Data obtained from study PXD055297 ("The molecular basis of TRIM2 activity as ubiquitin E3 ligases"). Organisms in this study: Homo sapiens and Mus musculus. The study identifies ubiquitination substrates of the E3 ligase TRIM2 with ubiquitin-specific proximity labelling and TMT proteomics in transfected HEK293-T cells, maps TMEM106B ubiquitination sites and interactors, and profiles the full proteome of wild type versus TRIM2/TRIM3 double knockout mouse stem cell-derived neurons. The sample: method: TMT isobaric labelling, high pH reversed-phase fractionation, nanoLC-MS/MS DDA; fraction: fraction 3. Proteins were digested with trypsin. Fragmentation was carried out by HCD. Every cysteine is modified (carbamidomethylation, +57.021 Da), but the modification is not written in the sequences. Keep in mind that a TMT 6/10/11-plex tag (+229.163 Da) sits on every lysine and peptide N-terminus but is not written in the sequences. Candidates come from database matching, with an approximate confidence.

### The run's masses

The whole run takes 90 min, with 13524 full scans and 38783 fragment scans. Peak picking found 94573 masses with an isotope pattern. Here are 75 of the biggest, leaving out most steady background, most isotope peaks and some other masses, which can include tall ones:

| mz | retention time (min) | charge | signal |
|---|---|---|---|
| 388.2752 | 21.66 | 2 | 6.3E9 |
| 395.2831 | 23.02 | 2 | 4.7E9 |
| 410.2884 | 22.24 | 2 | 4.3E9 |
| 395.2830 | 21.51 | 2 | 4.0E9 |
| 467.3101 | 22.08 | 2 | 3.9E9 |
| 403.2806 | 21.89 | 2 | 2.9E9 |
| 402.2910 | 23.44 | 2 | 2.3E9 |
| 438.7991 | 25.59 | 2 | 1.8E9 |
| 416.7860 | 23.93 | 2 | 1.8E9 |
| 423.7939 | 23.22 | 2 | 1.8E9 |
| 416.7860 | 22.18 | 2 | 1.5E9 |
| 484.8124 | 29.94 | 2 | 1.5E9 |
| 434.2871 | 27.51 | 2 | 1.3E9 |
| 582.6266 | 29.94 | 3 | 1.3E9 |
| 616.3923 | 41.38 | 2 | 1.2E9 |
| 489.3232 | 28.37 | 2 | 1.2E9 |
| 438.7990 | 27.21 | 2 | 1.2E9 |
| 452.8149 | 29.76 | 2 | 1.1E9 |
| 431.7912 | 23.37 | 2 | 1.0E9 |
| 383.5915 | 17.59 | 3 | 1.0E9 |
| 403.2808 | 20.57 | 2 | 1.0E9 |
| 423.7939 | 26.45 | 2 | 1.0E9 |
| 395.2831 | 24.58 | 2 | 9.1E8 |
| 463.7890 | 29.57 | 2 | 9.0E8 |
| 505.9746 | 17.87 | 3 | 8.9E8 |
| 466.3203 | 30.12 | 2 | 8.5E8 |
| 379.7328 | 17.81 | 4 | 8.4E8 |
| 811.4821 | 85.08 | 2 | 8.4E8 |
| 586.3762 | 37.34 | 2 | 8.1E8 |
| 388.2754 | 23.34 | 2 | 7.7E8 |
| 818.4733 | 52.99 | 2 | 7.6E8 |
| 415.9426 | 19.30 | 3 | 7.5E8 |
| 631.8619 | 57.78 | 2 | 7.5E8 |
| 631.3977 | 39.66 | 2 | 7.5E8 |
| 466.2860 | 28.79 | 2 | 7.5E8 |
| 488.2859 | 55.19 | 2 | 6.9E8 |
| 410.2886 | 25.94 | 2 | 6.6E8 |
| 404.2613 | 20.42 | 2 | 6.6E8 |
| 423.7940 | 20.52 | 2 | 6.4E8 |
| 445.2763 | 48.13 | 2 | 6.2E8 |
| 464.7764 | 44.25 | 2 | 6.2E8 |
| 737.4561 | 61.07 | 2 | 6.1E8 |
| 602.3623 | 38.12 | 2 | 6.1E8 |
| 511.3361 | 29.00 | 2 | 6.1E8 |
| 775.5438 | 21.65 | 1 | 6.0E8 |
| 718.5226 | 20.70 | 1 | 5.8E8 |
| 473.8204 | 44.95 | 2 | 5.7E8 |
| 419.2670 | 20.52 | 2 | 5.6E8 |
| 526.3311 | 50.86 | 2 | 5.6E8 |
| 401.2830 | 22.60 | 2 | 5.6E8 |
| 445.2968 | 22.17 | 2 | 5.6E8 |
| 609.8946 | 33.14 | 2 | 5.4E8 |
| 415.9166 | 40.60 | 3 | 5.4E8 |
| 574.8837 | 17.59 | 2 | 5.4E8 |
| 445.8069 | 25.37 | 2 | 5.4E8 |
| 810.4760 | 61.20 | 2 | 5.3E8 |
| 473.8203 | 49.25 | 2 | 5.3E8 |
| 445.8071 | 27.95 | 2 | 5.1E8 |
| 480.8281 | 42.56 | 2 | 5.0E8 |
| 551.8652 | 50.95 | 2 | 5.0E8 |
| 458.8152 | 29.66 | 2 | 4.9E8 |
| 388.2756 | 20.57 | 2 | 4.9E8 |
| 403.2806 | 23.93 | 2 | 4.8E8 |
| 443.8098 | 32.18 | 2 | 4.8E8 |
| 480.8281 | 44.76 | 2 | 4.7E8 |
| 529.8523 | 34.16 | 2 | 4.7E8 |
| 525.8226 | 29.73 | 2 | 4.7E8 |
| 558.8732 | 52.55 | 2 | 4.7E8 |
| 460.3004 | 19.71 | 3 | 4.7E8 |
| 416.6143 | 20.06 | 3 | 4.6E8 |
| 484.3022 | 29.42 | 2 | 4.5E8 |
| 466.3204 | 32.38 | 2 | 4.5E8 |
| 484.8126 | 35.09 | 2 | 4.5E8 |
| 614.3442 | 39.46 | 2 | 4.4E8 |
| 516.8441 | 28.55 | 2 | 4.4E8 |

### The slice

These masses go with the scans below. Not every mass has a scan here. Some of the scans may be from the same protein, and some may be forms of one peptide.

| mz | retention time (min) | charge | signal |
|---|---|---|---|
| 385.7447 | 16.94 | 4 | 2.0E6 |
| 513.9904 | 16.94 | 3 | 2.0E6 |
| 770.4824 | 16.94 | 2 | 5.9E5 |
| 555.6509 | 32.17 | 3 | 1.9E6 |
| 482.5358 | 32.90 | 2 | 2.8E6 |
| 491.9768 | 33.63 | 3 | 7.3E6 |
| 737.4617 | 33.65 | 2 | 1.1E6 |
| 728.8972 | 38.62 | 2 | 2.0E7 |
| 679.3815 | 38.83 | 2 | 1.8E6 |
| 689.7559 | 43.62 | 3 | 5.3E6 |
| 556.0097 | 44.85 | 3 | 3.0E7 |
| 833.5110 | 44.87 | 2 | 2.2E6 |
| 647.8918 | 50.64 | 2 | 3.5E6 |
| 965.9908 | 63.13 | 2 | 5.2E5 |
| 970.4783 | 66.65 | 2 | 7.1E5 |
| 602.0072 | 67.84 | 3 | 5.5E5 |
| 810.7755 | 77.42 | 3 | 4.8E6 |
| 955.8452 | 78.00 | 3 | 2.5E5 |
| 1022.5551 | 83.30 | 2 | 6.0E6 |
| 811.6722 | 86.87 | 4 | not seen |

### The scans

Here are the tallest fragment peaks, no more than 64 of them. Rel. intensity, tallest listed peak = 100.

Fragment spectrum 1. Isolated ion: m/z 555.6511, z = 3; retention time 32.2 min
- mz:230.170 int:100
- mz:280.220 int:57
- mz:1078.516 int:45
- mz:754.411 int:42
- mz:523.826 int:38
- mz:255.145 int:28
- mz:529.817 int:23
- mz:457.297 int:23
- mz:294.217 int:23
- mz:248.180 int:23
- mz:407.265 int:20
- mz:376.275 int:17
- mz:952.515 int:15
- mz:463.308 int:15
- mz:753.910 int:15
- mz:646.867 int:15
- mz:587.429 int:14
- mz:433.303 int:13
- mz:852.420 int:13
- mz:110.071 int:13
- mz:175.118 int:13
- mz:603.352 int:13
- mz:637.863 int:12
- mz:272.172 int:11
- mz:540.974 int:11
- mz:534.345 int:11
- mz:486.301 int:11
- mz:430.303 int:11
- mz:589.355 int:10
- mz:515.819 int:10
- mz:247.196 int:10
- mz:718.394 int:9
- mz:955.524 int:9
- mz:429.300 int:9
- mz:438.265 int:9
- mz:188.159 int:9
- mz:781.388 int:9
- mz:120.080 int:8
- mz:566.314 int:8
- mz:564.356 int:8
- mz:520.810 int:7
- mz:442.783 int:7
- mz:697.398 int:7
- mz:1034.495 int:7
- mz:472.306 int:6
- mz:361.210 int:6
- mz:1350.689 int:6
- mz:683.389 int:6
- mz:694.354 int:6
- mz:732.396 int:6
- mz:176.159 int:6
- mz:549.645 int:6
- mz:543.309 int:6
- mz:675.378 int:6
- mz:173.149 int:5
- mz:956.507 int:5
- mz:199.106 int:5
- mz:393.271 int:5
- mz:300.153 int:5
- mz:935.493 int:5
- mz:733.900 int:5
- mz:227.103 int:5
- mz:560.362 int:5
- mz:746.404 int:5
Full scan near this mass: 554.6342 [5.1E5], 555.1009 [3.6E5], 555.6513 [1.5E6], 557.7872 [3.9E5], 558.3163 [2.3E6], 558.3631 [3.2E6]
ID: KPEASSFSTPR
Reliability: 99%
Other candidates: -
Protein: Ribosomal L1 domain-containing protein 1 (Rsl1d1, Q8BVY0)
Fragment annotation:
cleaved tag: 230.170
y10: 1078.516
y2-NH3: 255.145
b6++: 529.817
b1++: 294.217
b3++: 407.265
b8++: 646.867
b1: 587.429
y8: 852.420
y1: 175.118
b7++: 603.352
b8-H2O++: 637.863
y2: 272.172
b5++: 486.301
y7: 781.388
Imm-F: 120.080
b6-H2O++: 520.810
b4++: 442.783
b9++: 697.398
y6: 694.354
parent-H2O+++: 549.645

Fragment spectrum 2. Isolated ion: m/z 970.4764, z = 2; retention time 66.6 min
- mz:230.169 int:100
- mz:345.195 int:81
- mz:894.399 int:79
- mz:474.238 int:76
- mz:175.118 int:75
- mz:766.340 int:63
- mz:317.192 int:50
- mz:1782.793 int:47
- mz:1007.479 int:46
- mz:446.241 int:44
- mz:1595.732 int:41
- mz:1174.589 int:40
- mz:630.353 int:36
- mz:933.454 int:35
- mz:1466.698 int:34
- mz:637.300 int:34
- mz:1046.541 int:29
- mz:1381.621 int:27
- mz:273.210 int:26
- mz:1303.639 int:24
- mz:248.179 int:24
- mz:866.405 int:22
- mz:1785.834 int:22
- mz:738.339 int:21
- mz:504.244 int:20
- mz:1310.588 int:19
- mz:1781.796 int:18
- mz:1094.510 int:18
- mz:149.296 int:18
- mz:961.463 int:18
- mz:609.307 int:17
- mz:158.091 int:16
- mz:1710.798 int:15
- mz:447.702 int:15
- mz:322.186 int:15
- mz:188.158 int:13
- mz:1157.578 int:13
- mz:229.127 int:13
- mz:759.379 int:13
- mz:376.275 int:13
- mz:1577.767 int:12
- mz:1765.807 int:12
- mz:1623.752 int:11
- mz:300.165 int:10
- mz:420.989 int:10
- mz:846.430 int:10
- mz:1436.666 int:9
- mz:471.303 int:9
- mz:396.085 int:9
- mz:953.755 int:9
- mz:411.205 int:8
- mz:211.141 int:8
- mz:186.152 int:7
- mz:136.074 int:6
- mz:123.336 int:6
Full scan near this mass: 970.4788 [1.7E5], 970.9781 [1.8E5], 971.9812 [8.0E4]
ID: DEYEQLSSEALEAAR
Reliability: 99%
Other candidates: -
Protein: Large ribosomal subunit protein uL16 (Rpl10, Q6ZWV3) (or a close relative)
Fragment annotation:
cleaved tag: 230.169
b1: 345.195
b5: 894.399
b2: 474.238
y1: 175.118
b4: 766.340
y3: 317.192
b6: 1007.479
y14: 1595.732
y11: 1174.589
y6: 630.353
y9: 933.454
y13: 1466.698
b3: 637.300
y10: 1046.541
b10: 1381.621
y12: 1303.639
a5: 866.405
b9: 1310.588
b7: 1094.510
parent-H2O++: 961.463
a3: 609.307
y1-NH3: 158.091
y11-NH3: 1157.578
y2-NH3: 229.127
b14: 1765.807
b12: 1623.752
y3-NH3: 300.165
y8: 846.430
Imm-Y: 136.074

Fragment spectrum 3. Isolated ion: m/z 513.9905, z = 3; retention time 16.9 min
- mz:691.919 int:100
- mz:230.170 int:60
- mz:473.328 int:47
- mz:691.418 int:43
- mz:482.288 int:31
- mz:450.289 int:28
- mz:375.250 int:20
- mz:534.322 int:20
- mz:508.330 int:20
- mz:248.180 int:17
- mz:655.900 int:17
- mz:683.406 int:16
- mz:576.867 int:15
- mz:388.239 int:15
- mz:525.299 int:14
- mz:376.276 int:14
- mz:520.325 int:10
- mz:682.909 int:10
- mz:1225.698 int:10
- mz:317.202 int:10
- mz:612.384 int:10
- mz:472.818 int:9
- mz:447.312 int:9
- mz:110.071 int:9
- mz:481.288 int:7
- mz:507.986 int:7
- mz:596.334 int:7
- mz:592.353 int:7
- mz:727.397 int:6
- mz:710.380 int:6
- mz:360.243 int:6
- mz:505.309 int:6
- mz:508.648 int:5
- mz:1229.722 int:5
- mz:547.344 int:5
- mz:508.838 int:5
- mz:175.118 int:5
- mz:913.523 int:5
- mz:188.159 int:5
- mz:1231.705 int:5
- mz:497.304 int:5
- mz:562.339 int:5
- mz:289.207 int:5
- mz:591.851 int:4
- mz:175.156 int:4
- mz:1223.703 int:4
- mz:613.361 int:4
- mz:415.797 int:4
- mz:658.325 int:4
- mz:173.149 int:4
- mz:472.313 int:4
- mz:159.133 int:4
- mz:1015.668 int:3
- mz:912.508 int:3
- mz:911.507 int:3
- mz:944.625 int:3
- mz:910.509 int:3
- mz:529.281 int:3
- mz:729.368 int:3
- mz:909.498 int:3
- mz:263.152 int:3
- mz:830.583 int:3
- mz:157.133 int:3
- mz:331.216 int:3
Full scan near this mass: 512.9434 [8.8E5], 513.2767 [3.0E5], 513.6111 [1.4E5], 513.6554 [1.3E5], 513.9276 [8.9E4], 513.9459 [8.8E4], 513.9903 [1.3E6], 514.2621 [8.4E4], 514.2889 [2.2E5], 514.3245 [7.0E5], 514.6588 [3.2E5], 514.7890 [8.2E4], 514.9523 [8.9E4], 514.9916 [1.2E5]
ID: SAHANKPK
Reliability: 99%
Other candidates: -
Protein: Elongin-A (Eloa, Q8CB77)
Fragment annotation:
cleaved tag: 230.170
y2: 473.328
b6++: 534.322
y5++: 508.330
y6++: 576.867
b2: 388.239
b3: 525.299
y1: 376.276
b1: 317.202
y7++: 612.384
y4++: 472.818
Imm-H: 110.071
parent-H2O+++: 507.986
b4: 596.334
b5: 710.380
a2: 360.243
a3: 497.304
a1: 289.207
y3++: 415.797
y5: 1015.668
y4: 944.625
b3++: 263.152
y3: 830.583

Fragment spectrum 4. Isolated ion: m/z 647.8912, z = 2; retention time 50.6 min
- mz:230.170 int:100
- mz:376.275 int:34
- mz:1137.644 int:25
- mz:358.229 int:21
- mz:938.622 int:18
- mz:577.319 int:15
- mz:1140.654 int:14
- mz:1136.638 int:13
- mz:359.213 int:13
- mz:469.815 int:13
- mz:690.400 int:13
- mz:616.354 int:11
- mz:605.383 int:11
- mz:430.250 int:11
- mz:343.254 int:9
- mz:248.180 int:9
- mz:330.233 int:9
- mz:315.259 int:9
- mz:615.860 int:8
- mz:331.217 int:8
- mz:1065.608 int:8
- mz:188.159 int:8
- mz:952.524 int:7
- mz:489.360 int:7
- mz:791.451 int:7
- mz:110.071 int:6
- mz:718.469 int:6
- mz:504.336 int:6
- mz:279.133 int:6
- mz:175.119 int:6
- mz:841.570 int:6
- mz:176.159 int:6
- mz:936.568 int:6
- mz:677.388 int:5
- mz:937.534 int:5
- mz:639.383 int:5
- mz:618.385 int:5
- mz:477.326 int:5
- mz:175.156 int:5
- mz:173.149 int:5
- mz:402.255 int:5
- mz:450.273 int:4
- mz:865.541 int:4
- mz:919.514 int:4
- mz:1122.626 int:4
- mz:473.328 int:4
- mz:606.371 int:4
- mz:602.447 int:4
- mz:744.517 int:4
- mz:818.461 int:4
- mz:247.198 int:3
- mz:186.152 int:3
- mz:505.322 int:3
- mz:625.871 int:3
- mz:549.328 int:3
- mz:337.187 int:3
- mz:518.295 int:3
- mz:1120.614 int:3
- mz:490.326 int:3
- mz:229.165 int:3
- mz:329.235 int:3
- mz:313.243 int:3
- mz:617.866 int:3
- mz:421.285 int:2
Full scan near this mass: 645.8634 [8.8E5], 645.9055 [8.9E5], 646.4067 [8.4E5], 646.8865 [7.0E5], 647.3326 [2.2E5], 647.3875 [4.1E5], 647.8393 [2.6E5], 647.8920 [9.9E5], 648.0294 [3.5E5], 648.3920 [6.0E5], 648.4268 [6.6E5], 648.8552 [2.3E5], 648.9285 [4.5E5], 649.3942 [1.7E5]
ID: EAFLTQK
Reliability: 95%
Other candidates: -
Protein: Nuclear pore complex protein Nup98-Nup96 (Nup98, Q6PFD9) (or a close relative)
Fragment annotation:
cleaved tag: 230.170
y1: 376.275
b3: 577.319
b1: 359.213
b4: 690.400
y3: 605.383
b2: 430.250
a1: 331.217
b5: 791.451
y4: 718.469
y2: 504.336
y6: 936.568
parent-NH3++: 639.383
a2: 402.255
y5: 865.541
b6: 919.514
a3: 549.328

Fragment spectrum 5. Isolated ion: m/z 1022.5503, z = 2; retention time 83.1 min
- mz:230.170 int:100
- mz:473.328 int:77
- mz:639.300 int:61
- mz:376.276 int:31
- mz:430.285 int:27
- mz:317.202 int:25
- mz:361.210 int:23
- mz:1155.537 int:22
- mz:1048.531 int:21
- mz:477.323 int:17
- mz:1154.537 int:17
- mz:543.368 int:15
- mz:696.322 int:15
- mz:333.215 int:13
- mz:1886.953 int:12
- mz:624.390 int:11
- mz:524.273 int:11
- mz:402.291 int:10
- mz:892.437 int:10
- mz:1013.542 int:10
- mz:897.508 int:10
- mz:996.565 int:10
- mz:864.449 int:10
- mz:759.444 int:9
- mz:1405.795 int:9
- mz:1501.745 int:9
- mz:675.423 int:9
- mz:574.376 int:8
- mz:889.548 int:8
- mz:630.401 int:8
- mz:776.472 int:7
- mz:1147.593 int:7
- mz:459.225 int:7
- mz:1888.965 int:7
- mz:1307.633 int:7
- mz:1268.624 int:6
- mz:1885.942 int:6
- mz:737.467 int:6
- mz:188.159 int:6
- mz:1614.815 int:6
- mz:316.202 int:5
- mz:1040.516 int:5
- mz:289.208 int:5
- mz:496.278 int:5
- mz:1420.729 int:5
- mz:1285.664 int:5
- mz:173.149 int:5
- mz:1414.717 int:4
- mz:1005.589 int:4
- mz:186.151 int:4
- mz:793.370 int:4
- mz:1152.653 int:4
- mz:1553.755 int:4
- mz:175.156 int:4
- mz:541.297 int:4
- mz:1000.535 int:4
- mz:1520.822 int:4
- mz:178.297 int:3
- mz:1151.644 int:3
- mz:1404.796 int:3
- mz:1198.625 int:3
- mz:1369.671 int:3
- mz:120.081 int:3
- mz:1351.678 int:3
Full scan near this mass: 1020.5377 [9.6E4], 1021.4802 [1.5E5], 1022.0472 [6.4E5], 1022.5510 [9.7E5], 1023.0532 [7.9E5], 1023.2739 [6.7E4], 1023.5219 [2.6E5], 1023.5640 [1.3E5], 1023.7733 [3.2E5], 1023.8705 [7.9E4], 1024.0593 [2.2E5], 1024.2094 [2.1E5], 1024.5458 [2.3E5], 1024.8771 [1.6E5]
ID: SILSESSDVCLFTK
Reliability: 90%
Other candidates: -
Protein: Ribosomal L1 domain-containing protein 1 (Rsl1d1, Q8BVY0)
Fragment annotation:
cleaved tag: 230.170
y1: 376.276
b2: 430.285
b1: 317.202
b8: 1048.531
y2: 477.323
b3: 543.368
y3: 624.390
a2: 402.291
parent-H2O++: 1013.542
y5: 897.508
y6: 996.565
y13++: 864.449
b5: 759.444
y11: 1501.745
b4: 630.401
b9: 1147.593
b10: 1307.633
y9-NH3: 1268.624
y4: 737.467
y12: 1614.815
a1: 289.208
b11: 1420.729
y9: 1285.664
y10: 1414.717
y8: 1198.625
Imm-F: 120.081

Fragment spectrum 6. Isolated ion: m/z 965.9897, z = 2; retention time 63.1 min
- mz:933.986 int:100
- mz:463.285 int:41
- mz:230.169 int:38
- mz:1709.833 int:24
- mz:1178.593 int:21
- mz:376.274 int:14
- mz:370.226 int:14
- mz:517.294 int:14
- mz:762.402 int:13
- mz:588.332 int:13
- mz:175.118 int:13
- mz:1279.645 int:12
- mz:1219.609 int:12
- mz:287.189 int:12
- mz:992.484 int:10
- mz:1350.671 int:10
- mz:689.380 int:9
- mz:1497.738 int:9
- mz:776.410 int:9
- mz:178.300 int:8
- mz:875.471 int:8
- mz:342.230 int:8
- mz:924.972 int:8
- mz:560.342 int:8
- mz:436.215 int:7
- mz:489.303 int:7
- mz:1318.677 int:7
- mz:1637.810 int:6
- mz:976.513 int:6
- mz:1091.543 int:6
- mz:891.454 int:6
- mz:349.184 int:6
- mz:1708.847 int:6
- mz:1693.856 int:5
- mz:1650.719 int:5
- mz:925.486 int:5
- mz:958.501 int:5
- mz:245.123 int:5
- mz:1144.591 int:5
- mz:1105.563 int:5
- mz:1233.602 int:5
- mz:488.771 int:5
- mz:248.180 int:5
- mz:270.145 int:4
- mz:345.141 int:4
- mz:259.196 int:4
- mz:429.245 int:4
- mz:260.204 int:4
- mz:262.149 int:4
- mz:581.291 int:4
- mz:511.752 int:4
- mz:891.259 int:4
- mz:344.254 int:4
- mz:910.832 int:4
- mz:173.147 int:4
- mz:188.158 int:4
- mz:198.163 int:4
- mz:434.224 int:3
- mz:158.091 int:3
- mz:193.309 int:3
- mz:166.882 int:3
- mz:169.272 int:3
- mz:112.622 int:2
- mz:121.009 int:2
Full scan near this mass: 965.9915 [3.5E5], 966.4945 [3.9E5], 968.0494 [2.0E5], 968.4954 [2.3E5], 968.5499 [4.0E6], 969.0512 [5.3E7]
ID: GM[Oxidation]FATSVTENVLSSSR
Reliability: 99%
Other candidates: -
Protein: Glycerol-3-phosphate acyltransferase 1, mitochondrial (Gpam, Q61586)
Fragment annotation:
parent-CH4SO++: 933.986
cleaved tag: 230.169
y11: 1178.593
b2-CH4SO: 370.226
b3-CH4SO: 517.294
y7: 762.402
b4-CH4SO: 588.332
y1: 175.118
y12: 1279.645
b10-CH4SO: 1219.609
b1: 287.189
y9: 992.484
y13: 1350.671
b5-CH4SO: 689.380
y14: 1497.738
b6-CH4SO: 776.410
b7-CH4SO: 875.471
y4: 436.215
b11-CH4SO: 1318.677
y10: 1091.543
y8: 891.454
y3: 349.184
y2-NH3: 245.123
b9-CH4SO: 1105.563
a1: 259.196
y2: 262.149
b3: 581.291
b2: 434.224
y1-NH3: 158.091

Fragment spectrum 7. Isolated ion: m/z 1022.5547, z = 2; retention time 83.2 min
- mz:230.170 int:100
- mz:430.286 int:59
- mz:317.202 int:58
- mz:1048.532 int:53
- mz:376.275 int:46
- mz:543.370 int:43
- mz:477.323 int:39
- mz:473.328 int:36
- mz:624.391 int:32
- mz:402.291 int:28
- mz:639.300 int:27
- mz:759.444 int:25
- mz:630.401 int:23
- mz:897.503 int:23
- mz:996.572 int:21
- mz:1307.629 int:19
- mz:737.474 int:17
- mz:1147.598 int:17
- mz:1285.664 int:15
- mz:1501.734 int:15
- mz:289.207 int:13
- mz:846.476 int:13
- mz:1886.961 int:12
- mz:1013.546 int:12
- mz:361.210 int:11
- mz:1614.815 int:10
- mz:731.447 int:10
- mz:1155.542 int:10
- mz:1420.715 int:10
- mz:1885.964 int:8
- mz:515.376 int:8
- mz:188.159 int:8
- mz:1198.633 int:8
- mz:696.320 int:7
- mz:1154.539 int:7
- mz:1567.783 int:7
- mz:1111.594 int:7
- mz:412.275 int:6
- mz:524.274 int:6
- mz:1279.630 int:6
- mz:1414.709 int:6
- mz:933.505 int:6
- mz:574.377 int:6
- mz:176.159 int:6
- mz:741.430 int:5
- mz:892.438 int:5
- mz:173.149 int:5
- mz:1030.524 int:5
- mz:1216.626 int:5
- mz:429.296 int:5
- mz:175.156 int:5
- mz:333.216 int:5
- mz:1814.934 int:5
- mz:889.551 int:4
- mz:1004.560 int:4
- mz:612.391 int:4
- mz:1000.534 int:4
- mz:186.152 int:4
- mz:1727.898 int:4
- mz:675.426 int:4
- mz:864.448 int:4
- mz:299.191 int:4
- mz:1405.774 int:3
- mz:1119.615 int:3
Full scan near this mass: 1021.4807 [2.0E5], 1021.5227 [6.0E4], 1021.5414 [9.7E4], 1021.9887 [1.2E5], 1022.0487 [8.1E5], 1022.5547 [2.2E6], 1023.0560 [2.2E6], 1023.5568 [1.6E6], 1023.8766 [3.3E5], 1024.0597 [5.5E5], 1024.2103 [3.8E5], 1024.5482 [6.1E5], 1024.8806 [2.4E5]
The same precursor as scan 5 and at about the same time. Recurring here: scan 5's y5, y6, y8, y9, y10, y11, y12 and y13++.
ID: SILSESSDVCLFTK
Reliability: 99%
Other candidates: -
Protein: Ribosomal L1 domain-containing protein 1 (Rsl1d1, Q8BVY0)
Fragment annotation:
cleaved tag: 230.170
b2: 430.286
b1: 317.202
b8: 1048.532
y1: 376.275
b3: 543.370
y2: 477.323
y3: 624.391
a2: 402.291
b5: 759.444
b4: 630.401
y5: 897.503
y6: 996.572
b10: 1307.629
y4: 737.474
b9: 1147.598
y9: 1285.664
y11: 1501.734
a1: 289.207
b6: 846.476
parent-H2O++: 1013.546
y12: 1614.815
a5: 731.447
b11: 1420.715
a3: 515.376
y8: 1198.633
b12: 1567.783
y7: 1111.594
b2-H2O: 412.275
a10: 1279.630
y10: 1414.709
b7: 933.505
b5-H2O: 741.430
b8-H2O: 1030.524
b4-H2O: 612.391
y13: 1727.898
y13++: 864.448

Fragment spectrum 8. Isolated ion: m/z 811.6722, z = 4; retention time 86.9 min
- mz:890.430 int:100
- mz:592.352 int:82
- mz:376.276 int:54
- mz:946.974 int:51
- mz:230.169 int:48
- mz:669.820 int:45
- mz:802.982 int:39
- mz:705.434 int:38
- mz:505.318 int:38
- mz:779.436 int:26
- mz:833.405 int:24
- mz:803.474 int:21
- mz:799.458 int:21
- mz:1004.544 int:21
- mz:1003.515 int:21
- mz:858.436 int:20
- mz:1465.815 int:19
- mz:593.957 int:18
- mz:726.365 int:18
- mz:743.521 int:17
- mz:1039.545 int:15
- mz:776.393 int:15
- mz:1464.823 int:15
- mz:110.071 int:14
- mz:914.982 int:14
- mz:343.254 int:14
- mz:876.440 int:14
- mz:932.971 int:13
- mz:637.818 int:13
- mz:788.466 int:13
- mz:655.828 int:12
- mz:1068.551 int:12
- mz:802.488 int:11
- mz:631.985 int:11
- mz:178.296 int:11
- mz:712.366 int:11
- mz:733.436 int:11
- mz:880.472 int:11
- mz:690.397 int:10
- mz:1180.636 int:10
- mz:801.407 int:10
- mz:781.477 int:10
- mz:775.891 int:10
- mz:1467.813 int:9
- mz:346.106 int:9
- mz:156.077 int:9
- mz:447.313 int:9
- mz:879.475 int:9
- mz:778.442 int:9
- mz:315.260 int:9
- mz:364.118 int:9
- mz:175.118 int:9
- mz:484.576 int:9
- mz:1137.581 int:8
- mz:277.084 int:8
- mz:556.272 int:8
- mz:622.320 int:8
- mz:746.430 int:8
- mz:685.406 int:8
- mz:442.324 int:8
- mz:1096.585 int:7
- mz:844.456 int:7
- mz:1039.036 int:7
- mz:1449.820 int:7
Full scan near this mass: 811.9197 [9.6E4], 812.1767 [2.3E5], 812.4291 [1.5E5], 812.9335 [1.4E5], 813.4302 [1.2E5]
ID: IGHTGM[Oxidation]ETEHIVDNILAVSEM[Oxidation]LSEK
Reliability: 99%
Other candidates: -
Protein: Ribosomal L1 domain-containing protein 1 (Rsl1d1, Q8BVY0)
Fragment annotation:
b14++: 890.430
y3: 592.352
y1: 376.276
b15++: 946.974
cleaved tag: 230.169
b10++: 669.820
y4: 705.434
y2: 505.318
b13++: 833.405
y7-CH4SO: 1004.544
b16++: 1003.515
y11 iso1: 1465.815
b14+++: 593.957
b11++: 726.365
b17++ iso1: 1039.545
b12++ iso1: 776.393
y11: 1464.823
Imm-H: 110.071
b1: 343.254
y7: 1068.551
y19+++: 801.407
b12++: 775.891
SEM[Oxidation]-H2O internal: 346.106
b6-CH4SO: 778.442
a1: 315.260
SEM[Oxidation] internal: 364.118
b11+++: 484.576
b9-CH4SO: 1137.581
M[Oxidation]E internal: 277.084
b17++: 1039.036

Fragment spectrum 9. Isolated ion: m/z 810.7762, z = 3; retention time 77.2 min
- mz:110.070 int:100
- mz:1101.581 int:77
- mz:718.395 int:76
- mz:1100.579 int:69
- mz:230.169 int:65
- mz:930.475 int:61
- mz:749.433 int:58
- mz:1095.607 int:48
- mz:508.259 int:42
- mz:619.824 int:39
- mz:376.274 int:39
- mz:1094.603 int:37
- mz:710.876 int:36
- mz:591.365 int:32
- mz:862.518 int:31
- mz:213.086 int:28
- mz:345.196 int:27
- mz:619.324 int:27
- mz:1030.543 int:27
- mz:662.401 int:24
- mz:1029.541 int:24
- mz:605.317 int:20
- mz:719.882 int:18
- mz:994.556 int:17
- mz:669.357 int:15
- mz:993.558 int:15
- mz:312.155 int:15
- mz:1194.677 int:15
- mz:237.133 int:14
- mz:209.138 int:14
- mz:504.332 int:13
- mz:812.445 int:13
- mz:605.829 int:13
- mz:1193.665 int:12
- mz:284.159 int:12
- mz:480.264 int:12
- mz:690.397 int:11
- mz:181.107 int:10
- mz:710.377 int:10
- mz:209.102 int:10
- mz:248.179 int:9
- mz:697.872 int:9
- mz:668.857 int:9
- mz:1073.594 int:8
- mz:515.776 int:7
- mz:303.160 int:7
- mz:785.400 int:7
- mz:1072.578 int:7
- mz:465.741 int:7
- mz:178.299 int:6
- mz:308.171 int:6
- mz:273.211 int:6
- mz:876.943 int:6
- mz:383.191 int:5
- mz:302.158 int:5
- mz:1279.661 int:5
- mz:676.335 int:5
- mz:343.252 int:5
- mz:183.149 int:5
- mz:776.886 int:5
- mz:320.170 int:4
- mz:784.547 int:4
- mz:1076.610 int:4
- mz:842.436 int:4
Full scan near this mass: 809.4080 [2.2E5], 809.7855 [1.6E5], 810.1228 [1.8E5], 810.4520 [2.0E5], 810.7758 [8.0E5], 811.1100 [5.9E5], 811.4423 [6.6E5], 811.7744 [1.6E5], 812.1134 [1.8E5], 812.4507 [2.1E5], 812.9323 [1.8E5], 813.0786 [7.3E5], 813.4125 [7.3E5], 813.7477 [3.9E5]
ID: DYPLPDVAHVTMLSASQK
Reliability: 99%
Other candidates: -
Protein: Cytochrome c oxidase subunit 4 isoform 1, mitochondrial (Cox4i1, P19783)
Fragment annotation:
Imm-H: 110.070
b8 iso1: 1101.581
b4: 718.395
b8: 1100.579
cleaved tag: 230.169
b6: 930.475
y5: 749.433
y8 iso1: 1095.607
b2: 508.259
b9++ iso1: 619.824
y1: 376.274
y8: 1094.603
y3: 591.365
y6: 862.518
PD internal: 213.086
b1: 345.196
b9++: 619.324
b7 iso1: 1030.543
y4: 662.401
b7: 1029.541
b3: 605.317
y7 iso1: 994.556
y7: 993.558
PDV internal: 312.155
y9 iso1: 1194.677
HV internal: 237.133
HV-CO internal: 209.138
y2: 504.332
y9: 1193.665
a2: 480.264
a4: 690.397
AH-CO internal: 181.107
b11-H2O++: 710.377
AH internal: 209.102
b10++: 668.857
a8: 1072.578
VAH internal: 308.171
PDVA internal: 383.191

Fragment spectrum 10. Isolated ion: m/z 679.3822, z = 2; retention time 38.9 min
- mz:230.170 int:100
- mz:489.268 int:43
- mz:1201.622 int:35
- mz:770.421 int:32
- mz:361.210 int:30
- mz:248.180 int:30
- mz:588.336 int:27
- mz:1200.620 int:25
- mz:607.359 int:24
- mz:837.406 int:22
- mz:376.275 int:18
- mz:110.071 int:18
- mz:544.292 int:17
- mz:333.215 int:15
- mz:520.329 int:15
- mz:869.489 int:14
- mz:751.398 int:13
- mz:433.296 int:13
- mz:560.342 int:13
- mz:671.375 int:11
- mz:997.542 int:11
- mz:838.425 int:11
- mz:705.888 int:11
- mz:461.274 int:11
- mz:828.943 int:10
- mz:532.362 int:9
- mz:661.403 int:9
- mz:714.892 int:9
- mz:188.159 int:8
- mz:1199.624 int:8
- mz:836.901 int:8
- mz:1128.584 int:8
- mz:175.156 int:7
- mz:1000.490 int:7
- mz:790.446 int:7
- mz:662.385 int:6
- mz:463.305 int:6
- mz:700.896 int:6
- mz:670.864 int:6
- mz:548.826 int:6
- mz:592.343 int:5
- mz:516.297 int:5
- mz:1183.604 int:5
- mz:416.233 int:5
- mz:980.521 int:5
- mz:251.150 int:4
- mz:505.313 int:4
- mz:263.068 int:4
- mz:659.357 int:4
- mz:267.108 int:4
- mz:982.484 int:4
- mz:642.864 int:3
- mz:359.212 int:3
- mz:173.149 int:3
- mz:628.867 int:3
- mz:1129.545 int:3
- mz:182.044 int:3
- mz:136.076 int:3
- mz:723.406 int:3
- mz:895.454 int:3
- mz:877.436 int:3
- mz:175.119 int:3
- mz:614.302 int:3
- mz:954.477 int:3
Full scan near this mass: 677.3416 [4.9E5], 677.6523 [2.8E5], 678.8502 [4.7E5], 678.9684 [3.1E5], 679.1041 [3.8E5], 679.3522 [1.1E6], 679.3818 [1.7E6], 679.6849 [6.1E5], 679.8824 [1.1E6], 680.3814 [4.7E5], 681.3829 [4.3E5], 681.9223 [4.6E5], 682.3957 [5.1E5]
ID: MQVYSGSK
Reliability: 99%
Other candidates: -
Protein: Elongin-A (Eloa, Q8CB77)
Fragment annotation:
cleaved tag: 230.170
b2: 489.268
y5: 770.421
b1: 361.210
b3: 588.336
y4: 607.359
y1: 376.275
a1: 333.215
y3: 520.329
y6: 869.489
b4: 751.398
a3: 560.342
y7: 997.542
b5: 838.425
a2: 461.274
y2: 463.305
parent-NH3++: 670.864
y7-NH3: 980.521
b7: 982.484
Imm-Y: 136.076
a4: 723.406
b6: 895.454
b6-H2O: 877.436

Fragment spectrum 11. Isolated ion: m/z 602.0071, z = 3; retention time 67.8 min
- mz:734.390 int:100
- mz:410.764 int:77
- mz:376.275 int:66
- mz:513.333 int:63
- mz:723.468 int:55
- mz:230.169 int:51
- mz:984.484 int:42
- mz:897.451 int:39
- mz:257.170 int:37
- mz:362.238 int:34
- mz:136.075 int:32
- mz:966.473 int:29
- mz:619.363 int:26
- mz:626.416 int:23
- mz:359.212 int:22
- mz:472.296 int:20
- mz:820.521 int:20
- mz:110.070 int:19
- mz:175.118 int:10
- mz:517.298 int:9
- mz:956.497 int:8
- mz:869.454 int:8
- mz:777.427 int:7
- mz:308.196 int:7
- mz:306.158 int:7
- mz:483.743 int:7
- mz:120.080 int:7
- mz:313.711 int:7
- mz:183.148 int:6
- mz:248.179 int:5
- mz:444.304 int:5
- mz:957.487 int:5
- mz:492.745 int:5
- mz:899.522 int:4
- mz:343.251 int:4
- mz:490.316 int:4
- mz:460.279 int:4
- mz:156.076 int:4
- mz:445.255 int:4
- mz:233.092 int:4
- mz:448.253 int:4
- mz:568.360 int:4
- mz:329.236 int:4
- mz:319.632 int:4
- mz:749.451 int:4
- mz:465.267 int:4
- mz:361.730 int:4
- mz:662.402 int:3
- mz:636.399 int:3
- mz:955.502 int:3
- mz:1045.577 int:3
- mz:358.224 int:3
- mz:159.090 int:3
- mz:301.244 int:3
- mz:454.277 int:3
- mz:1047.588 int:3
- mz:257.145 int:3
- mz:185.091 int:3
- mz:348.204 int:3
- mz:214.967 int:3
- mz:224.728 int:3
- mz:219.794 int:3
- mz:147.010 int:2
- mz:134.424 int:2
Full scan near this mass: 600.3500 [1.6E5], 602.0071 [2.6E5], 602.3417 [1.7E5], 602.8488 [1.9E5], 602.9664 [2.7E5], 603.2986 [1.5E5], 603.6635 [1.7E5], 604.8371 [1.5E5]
ID: ELFDYSPPLHK
Reliability: 99%
Other candidates: -
Protein: Bcl-2-associated transcription factor 1 (Bclaf1, Q8K019)
Fragment annotation:
b4: 734.390
y5++: 410.764
y1: 376.275
y2: 513.333
y4: 723.468
cleaved tag: 230.169
b6: 984.484
b5: 897.451
y2++: 257.170
y4++: 362.238
Imm-Y: 136.075
b6-H2O: 966.473
b3: 619.363
y3: 626.416
b1: 359.212
b2: 472.296
y5: 820.521
Imm-H: 110.070
a5: 869.454
PPL internal: 308.196
Imm-F: 120.080
y3++: 313.711
a2: 444.304
PPLH internal: 445.255
y6++: 454.277
SP internal: 185.091
PLH internal: 348.204

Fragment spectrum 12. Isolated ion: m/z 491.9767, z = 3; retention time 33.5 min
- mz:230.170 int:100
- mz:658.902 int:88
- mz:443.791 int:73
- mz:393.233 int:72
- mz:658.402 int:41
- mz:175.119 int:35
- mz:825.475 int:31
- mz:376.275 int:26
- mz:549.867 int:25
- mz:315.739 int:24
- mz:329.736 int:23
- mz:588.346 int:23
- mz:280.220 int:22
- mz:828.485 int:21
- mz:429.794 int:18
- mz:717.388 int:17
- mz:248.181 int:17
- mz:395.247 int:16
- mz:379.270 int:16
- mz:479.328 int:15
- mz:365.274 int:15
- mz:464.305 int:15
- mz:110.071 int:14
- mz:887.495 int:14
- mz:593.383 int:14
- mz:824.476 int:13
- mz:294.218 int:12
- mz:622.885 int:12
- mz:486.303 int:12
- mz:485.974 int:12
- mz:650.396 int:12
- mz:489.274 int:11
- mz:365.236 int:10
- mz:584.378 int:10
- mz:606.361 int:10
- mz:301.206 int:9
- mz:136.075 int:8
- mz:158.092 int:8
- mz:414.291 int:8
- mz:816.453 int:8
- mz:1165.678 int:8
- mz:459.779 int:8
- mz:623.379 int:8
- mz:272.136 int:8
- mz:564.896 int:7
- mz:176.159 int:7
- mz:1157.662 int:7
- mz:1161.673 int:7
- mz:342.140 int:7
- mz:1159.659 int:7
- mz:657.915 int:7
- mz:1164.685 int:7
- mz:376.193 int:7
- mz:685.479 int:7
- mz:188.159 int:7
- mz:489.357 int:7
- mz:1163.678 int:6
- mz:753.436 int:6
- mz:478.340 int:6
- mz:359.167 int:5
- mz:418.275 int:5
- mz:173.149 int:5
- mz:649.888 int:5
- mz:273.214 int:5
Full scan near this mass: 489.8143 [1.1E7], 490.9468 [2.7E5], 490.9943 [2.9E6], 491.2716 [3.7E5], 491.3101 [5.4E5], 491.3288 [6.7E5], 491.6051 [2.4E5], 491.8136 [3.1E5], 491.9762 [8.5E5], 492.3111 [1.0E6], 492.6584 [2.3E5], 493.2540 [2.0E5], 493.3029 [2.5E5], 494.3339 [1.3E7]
ID: KAVEVISNR
Reliability: 99%
Other candidates: -
Protein: Ribosomal L1 domain-containing protein 1 (Rsl1d1, Q8BVY0)
Fragment annotation:
cleaved tag: 230.170
b4++: 443.791
y1: 175.119
b6++: 549.867
b2++: 329.736
y5: 588.346
y6: 717.388
b3++: 379.270
y8: 887.495
b7++: 593.383
b1++: 294.218
parent-NH3+++: 486.303
parent-H2O+++: 485.974
y4: 489.274
b7-H2O++: 584.378
y1-NH3: 158.092
y7: 816.453
y2-NH3: 272.136
y3: 376.193
y3-NH3: 359.167

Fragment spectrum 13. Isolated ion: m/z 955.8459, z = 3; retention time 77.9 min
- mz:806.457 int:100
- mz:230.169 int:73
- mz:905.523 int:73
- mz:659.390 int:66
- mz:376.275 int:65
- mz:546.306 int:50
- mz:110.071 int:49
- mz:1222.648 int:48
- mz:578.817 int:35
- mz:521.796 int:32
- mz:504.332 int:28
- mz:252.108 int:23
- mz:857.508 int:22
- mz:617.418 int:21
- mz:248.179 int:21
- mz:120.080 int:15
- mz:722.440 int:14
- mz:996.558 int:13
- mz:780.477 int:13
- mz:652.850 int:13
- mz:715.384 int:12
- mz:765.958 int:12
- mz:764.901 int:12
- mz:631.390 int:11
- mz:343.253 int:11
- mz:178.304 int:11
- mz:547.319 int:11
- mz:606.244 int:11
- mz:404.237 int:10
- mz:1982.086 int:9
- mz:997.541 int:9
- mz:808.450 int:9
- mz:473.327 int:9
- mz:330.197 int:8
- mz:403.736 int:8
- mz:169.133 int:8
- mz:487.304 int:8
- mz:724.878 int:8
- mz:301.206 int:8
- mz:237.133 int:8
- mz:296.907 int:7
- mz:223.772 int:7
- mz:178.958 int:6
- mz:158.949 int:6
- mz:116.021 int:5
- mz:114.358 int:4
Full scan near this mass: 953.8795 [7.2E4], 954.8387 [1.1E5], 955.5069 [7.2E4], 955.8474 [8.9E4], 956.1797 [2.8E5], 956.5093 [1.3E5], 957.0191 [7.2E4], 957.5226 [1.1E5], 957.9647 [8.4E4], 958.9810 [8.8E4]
ID: SSAAIFVHNFSGPVPESEYLQK
Reliability: 99%
Other candidates: -
Protein: Glycerol-3-phosphate acyltransferase 1, mitochondrial (Gpam, Q61586)
Fragment annotation:
b6: 806.457
cleaved tag: 230.169
b7: 905.523
b5: 659.390
y1: 376.275
b4: 546.306
Imm-H: 110.071
y8: 1222.648
b9++: 578.817
b8++: 521.796
y2: 504.332
HN internal: 252.108
y3: 617.418
Imm-F: 120.080
y6: 996.558
y4: 780.477
y9-NH3++: 652.850
b2: 404.237
y2-NH3: 487.304
VH internal: 237.133

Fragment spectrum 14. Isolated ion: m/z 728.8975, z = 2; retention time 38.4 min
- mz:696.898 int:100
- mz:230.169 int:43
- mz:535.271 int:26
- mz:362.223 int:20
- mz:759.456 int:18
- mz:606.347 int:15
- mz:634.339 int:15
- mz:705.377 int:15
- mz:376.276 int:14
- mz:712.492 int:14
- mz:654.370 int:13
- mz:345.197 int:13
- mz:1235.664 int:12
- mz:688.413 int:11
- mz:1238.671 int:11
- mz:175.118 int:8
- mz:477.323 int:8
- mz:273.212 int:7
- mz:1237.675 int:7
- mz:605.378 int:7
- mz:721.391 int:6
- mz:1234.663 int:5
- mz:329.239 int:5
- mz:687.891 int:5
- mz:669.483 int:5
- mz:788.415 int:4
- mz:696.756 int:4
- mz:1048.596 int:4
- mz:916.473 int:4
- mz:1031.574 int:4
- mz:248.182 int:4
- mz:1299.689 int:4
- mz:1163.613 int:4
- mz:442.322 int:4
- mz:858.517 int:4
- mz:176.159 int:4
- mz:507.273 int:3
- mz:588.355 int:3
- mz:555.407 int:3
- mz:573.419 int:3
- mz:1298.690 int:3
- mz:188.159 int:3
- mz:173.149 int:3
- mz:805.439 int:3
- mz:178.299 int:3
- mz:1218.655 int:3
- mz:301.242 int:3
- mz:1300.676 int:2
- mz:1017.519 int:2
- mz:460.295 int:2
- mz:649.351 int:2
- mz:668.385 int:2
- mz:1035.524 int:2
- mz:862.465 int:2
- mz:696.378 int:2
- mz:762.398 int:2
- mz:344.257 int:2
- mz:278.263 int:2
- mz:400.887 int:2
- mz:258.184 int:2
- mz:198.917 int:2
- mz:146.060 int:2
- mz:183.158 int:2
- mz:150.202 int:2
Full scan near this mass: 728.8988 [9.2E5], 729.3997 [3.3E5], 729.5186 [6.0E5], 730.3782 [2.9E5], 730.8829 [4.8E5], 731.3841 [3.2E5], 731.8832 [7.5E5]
ID: DW[Trp->Kynurenin]VAM[Oxidation]QTK
Reliability: 90%
Other candidates: -
Protein: Cytochrome c oxidase subunit 4 isoform 1, mitochondrial (Cox4i1, P19783)
Fragment annotation:
parent-CH4SO++: 696.898
cleaved tag: 230.169
b2: 535.271
y5-CH4SO: 759.456
a3: 606.347
b3: 634.339
b4: 705.377
y1: 376.276
b1: 345.197
y2: 477.323
y3: 605.378
b5-CH4SO: 788.415
y7-CH4SO: 1048.596
b6-CH4SO: 916.473
a2: 507.273
y3-NH3: 588.355
y5-H2O: 805.439
b7-CH4SO: 1017.519
y2-NH3: 460.295

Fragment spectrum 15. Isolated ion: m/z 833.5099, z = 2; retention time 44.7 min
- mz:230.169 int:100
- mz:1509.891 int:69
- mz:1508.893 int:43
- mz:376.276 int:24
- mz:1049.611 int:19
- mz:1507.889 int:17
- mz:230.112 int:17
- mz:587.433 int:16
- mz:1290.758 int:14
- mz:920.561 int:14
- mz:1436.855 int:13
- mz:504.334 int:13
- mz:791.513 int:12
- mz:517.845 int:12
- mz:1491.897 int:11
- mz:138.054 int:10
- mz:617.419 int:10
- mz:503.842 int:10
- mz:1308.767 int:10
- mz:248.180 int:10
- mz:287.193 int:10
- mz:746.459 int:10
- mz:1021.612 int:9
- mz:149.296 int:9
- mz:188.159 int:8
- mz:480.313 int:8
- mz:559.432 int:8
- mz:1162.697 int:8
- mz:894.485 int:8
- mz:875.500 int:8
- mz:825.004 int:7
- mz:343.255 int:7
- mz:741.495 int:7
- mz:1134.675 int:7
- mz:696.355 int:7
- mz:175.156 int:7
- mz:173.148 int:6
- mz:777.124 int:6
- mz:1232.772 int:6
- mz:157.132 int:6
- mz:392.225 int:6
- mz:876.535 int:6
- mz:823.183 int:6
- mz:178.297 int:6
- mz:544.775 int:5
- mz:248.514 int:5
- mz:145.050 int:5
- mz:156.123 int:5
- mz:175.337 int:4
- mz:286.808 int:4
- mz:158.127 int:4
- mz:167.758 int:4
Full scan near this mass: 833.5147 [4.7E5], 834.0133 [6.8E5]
ID: GFKEEIQK
Reliability: 99%
Other candidates: -
Protein: Bcl-2-associated transcription factor 1 (Bclaf1, Q8K019)
Fragment annotation:
cleaved tag: 230.169
y1: 376.276
b5: 1049.611
b7: 1290.758
b4: 920.561
y2: 504.334
b3: 791.513
y3: 617.419
b1: 287.193
y4: 746.459
a5: 1021.612
b6: 1162.697
y5: 875.500
parent-NH3++: 825.004
y6: 1232.772

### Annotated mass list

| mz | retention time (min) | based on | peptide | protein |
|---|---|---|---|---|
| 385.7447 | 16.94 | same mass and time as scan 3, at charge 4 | SAHANKPK | Eloa |
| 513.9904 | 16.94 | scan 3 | SAHANKPK | Eloa |
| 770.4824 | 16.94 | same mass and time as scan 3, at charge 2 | SAHANKPK | Eloa |
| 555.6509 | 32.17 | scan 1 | KPEASSFSTPR | Rsl1d1 |
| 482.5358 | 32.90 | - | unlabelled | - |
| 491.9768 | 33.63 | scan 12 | KAVEVISNR | Rsl1d1 |
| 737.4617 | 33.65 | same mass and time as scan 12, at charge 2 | KAVEVISNR | Rsl1d1 |
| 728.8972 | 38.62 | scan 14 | DW[Trp->Kynurenin]VAM[Oxidation]QTK | Cox4i1 |
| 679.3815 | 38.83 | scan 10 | MQVYSGSK | Eloa |
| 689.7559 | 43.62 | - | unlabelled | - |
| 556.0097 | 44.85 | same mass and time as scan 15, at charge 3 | GFKEEIQK | Bclaf1 |
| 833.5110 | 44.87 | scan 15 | GFKEEIQK | Bclaf1 |
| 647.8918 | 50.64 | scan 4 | EAFLTQK | Nup98 (or a close relative) |
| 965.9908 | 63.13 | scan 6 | GM[Oxidation]FATSVTENVLSSSR | Gpam |
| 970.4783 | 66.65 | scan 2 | DEYEQLSSEALEAAR | Rpl10 (or a close relative) |
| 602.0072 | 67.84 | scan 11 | ELFDYSPPLHK | Bclaf1 |
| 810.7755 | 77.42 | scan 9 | DYPLPDVAHVTMLSASQK | Cox4i1 |
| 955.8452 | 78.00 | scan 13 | SSAAIFVHNFSGPVPESEYLQK | Gpam |
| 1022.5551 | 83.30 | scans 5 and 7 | SILSESSDVCLFTK | Rsl1d1 |
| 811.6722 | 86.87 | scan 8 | IGHTGM[Oxidation]ETEHIVDNILAVSEM[Oxidation]LSEK | Rsl1d1 |

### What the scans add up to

- Scans 1, 5, 7, 8 and 12: 4 peptides of Ribosomal L1 domain-containing protein 1 (Rsl1d1, Q8BVY0). These scans cover residues 38-46, 87-100, 215-239 and 421-431 of its 452 residues.
- Scans 3 and 10: 2 peptides of Elongin-A (Eloa, Q8CB77). These scans cover residues 533-540 and 649-656 of its 773 residues.
- Scans 6 and 13: 2 peptides of Glycerol-3-phosphate acyltransferase 1, mitochondrial (Gpam, Q61586). These scans cover residues 123-138 and 732-753 of its 827 residues.
- Scans 9 and 14: 2 peptides of Cytochrome c oxidase subunit 4 isoform 1, mitochondrial (Cox4i1, P19783). These scans cover residues 43-60 and 136-143 of its 169 residues.
- Scans 11 and 15: 2 peptides of Bcl-2-associated transcription factor 1 (Bclaf1, Q8K019). These scans cover residues 505-515 and 672-679 of its 919 residues.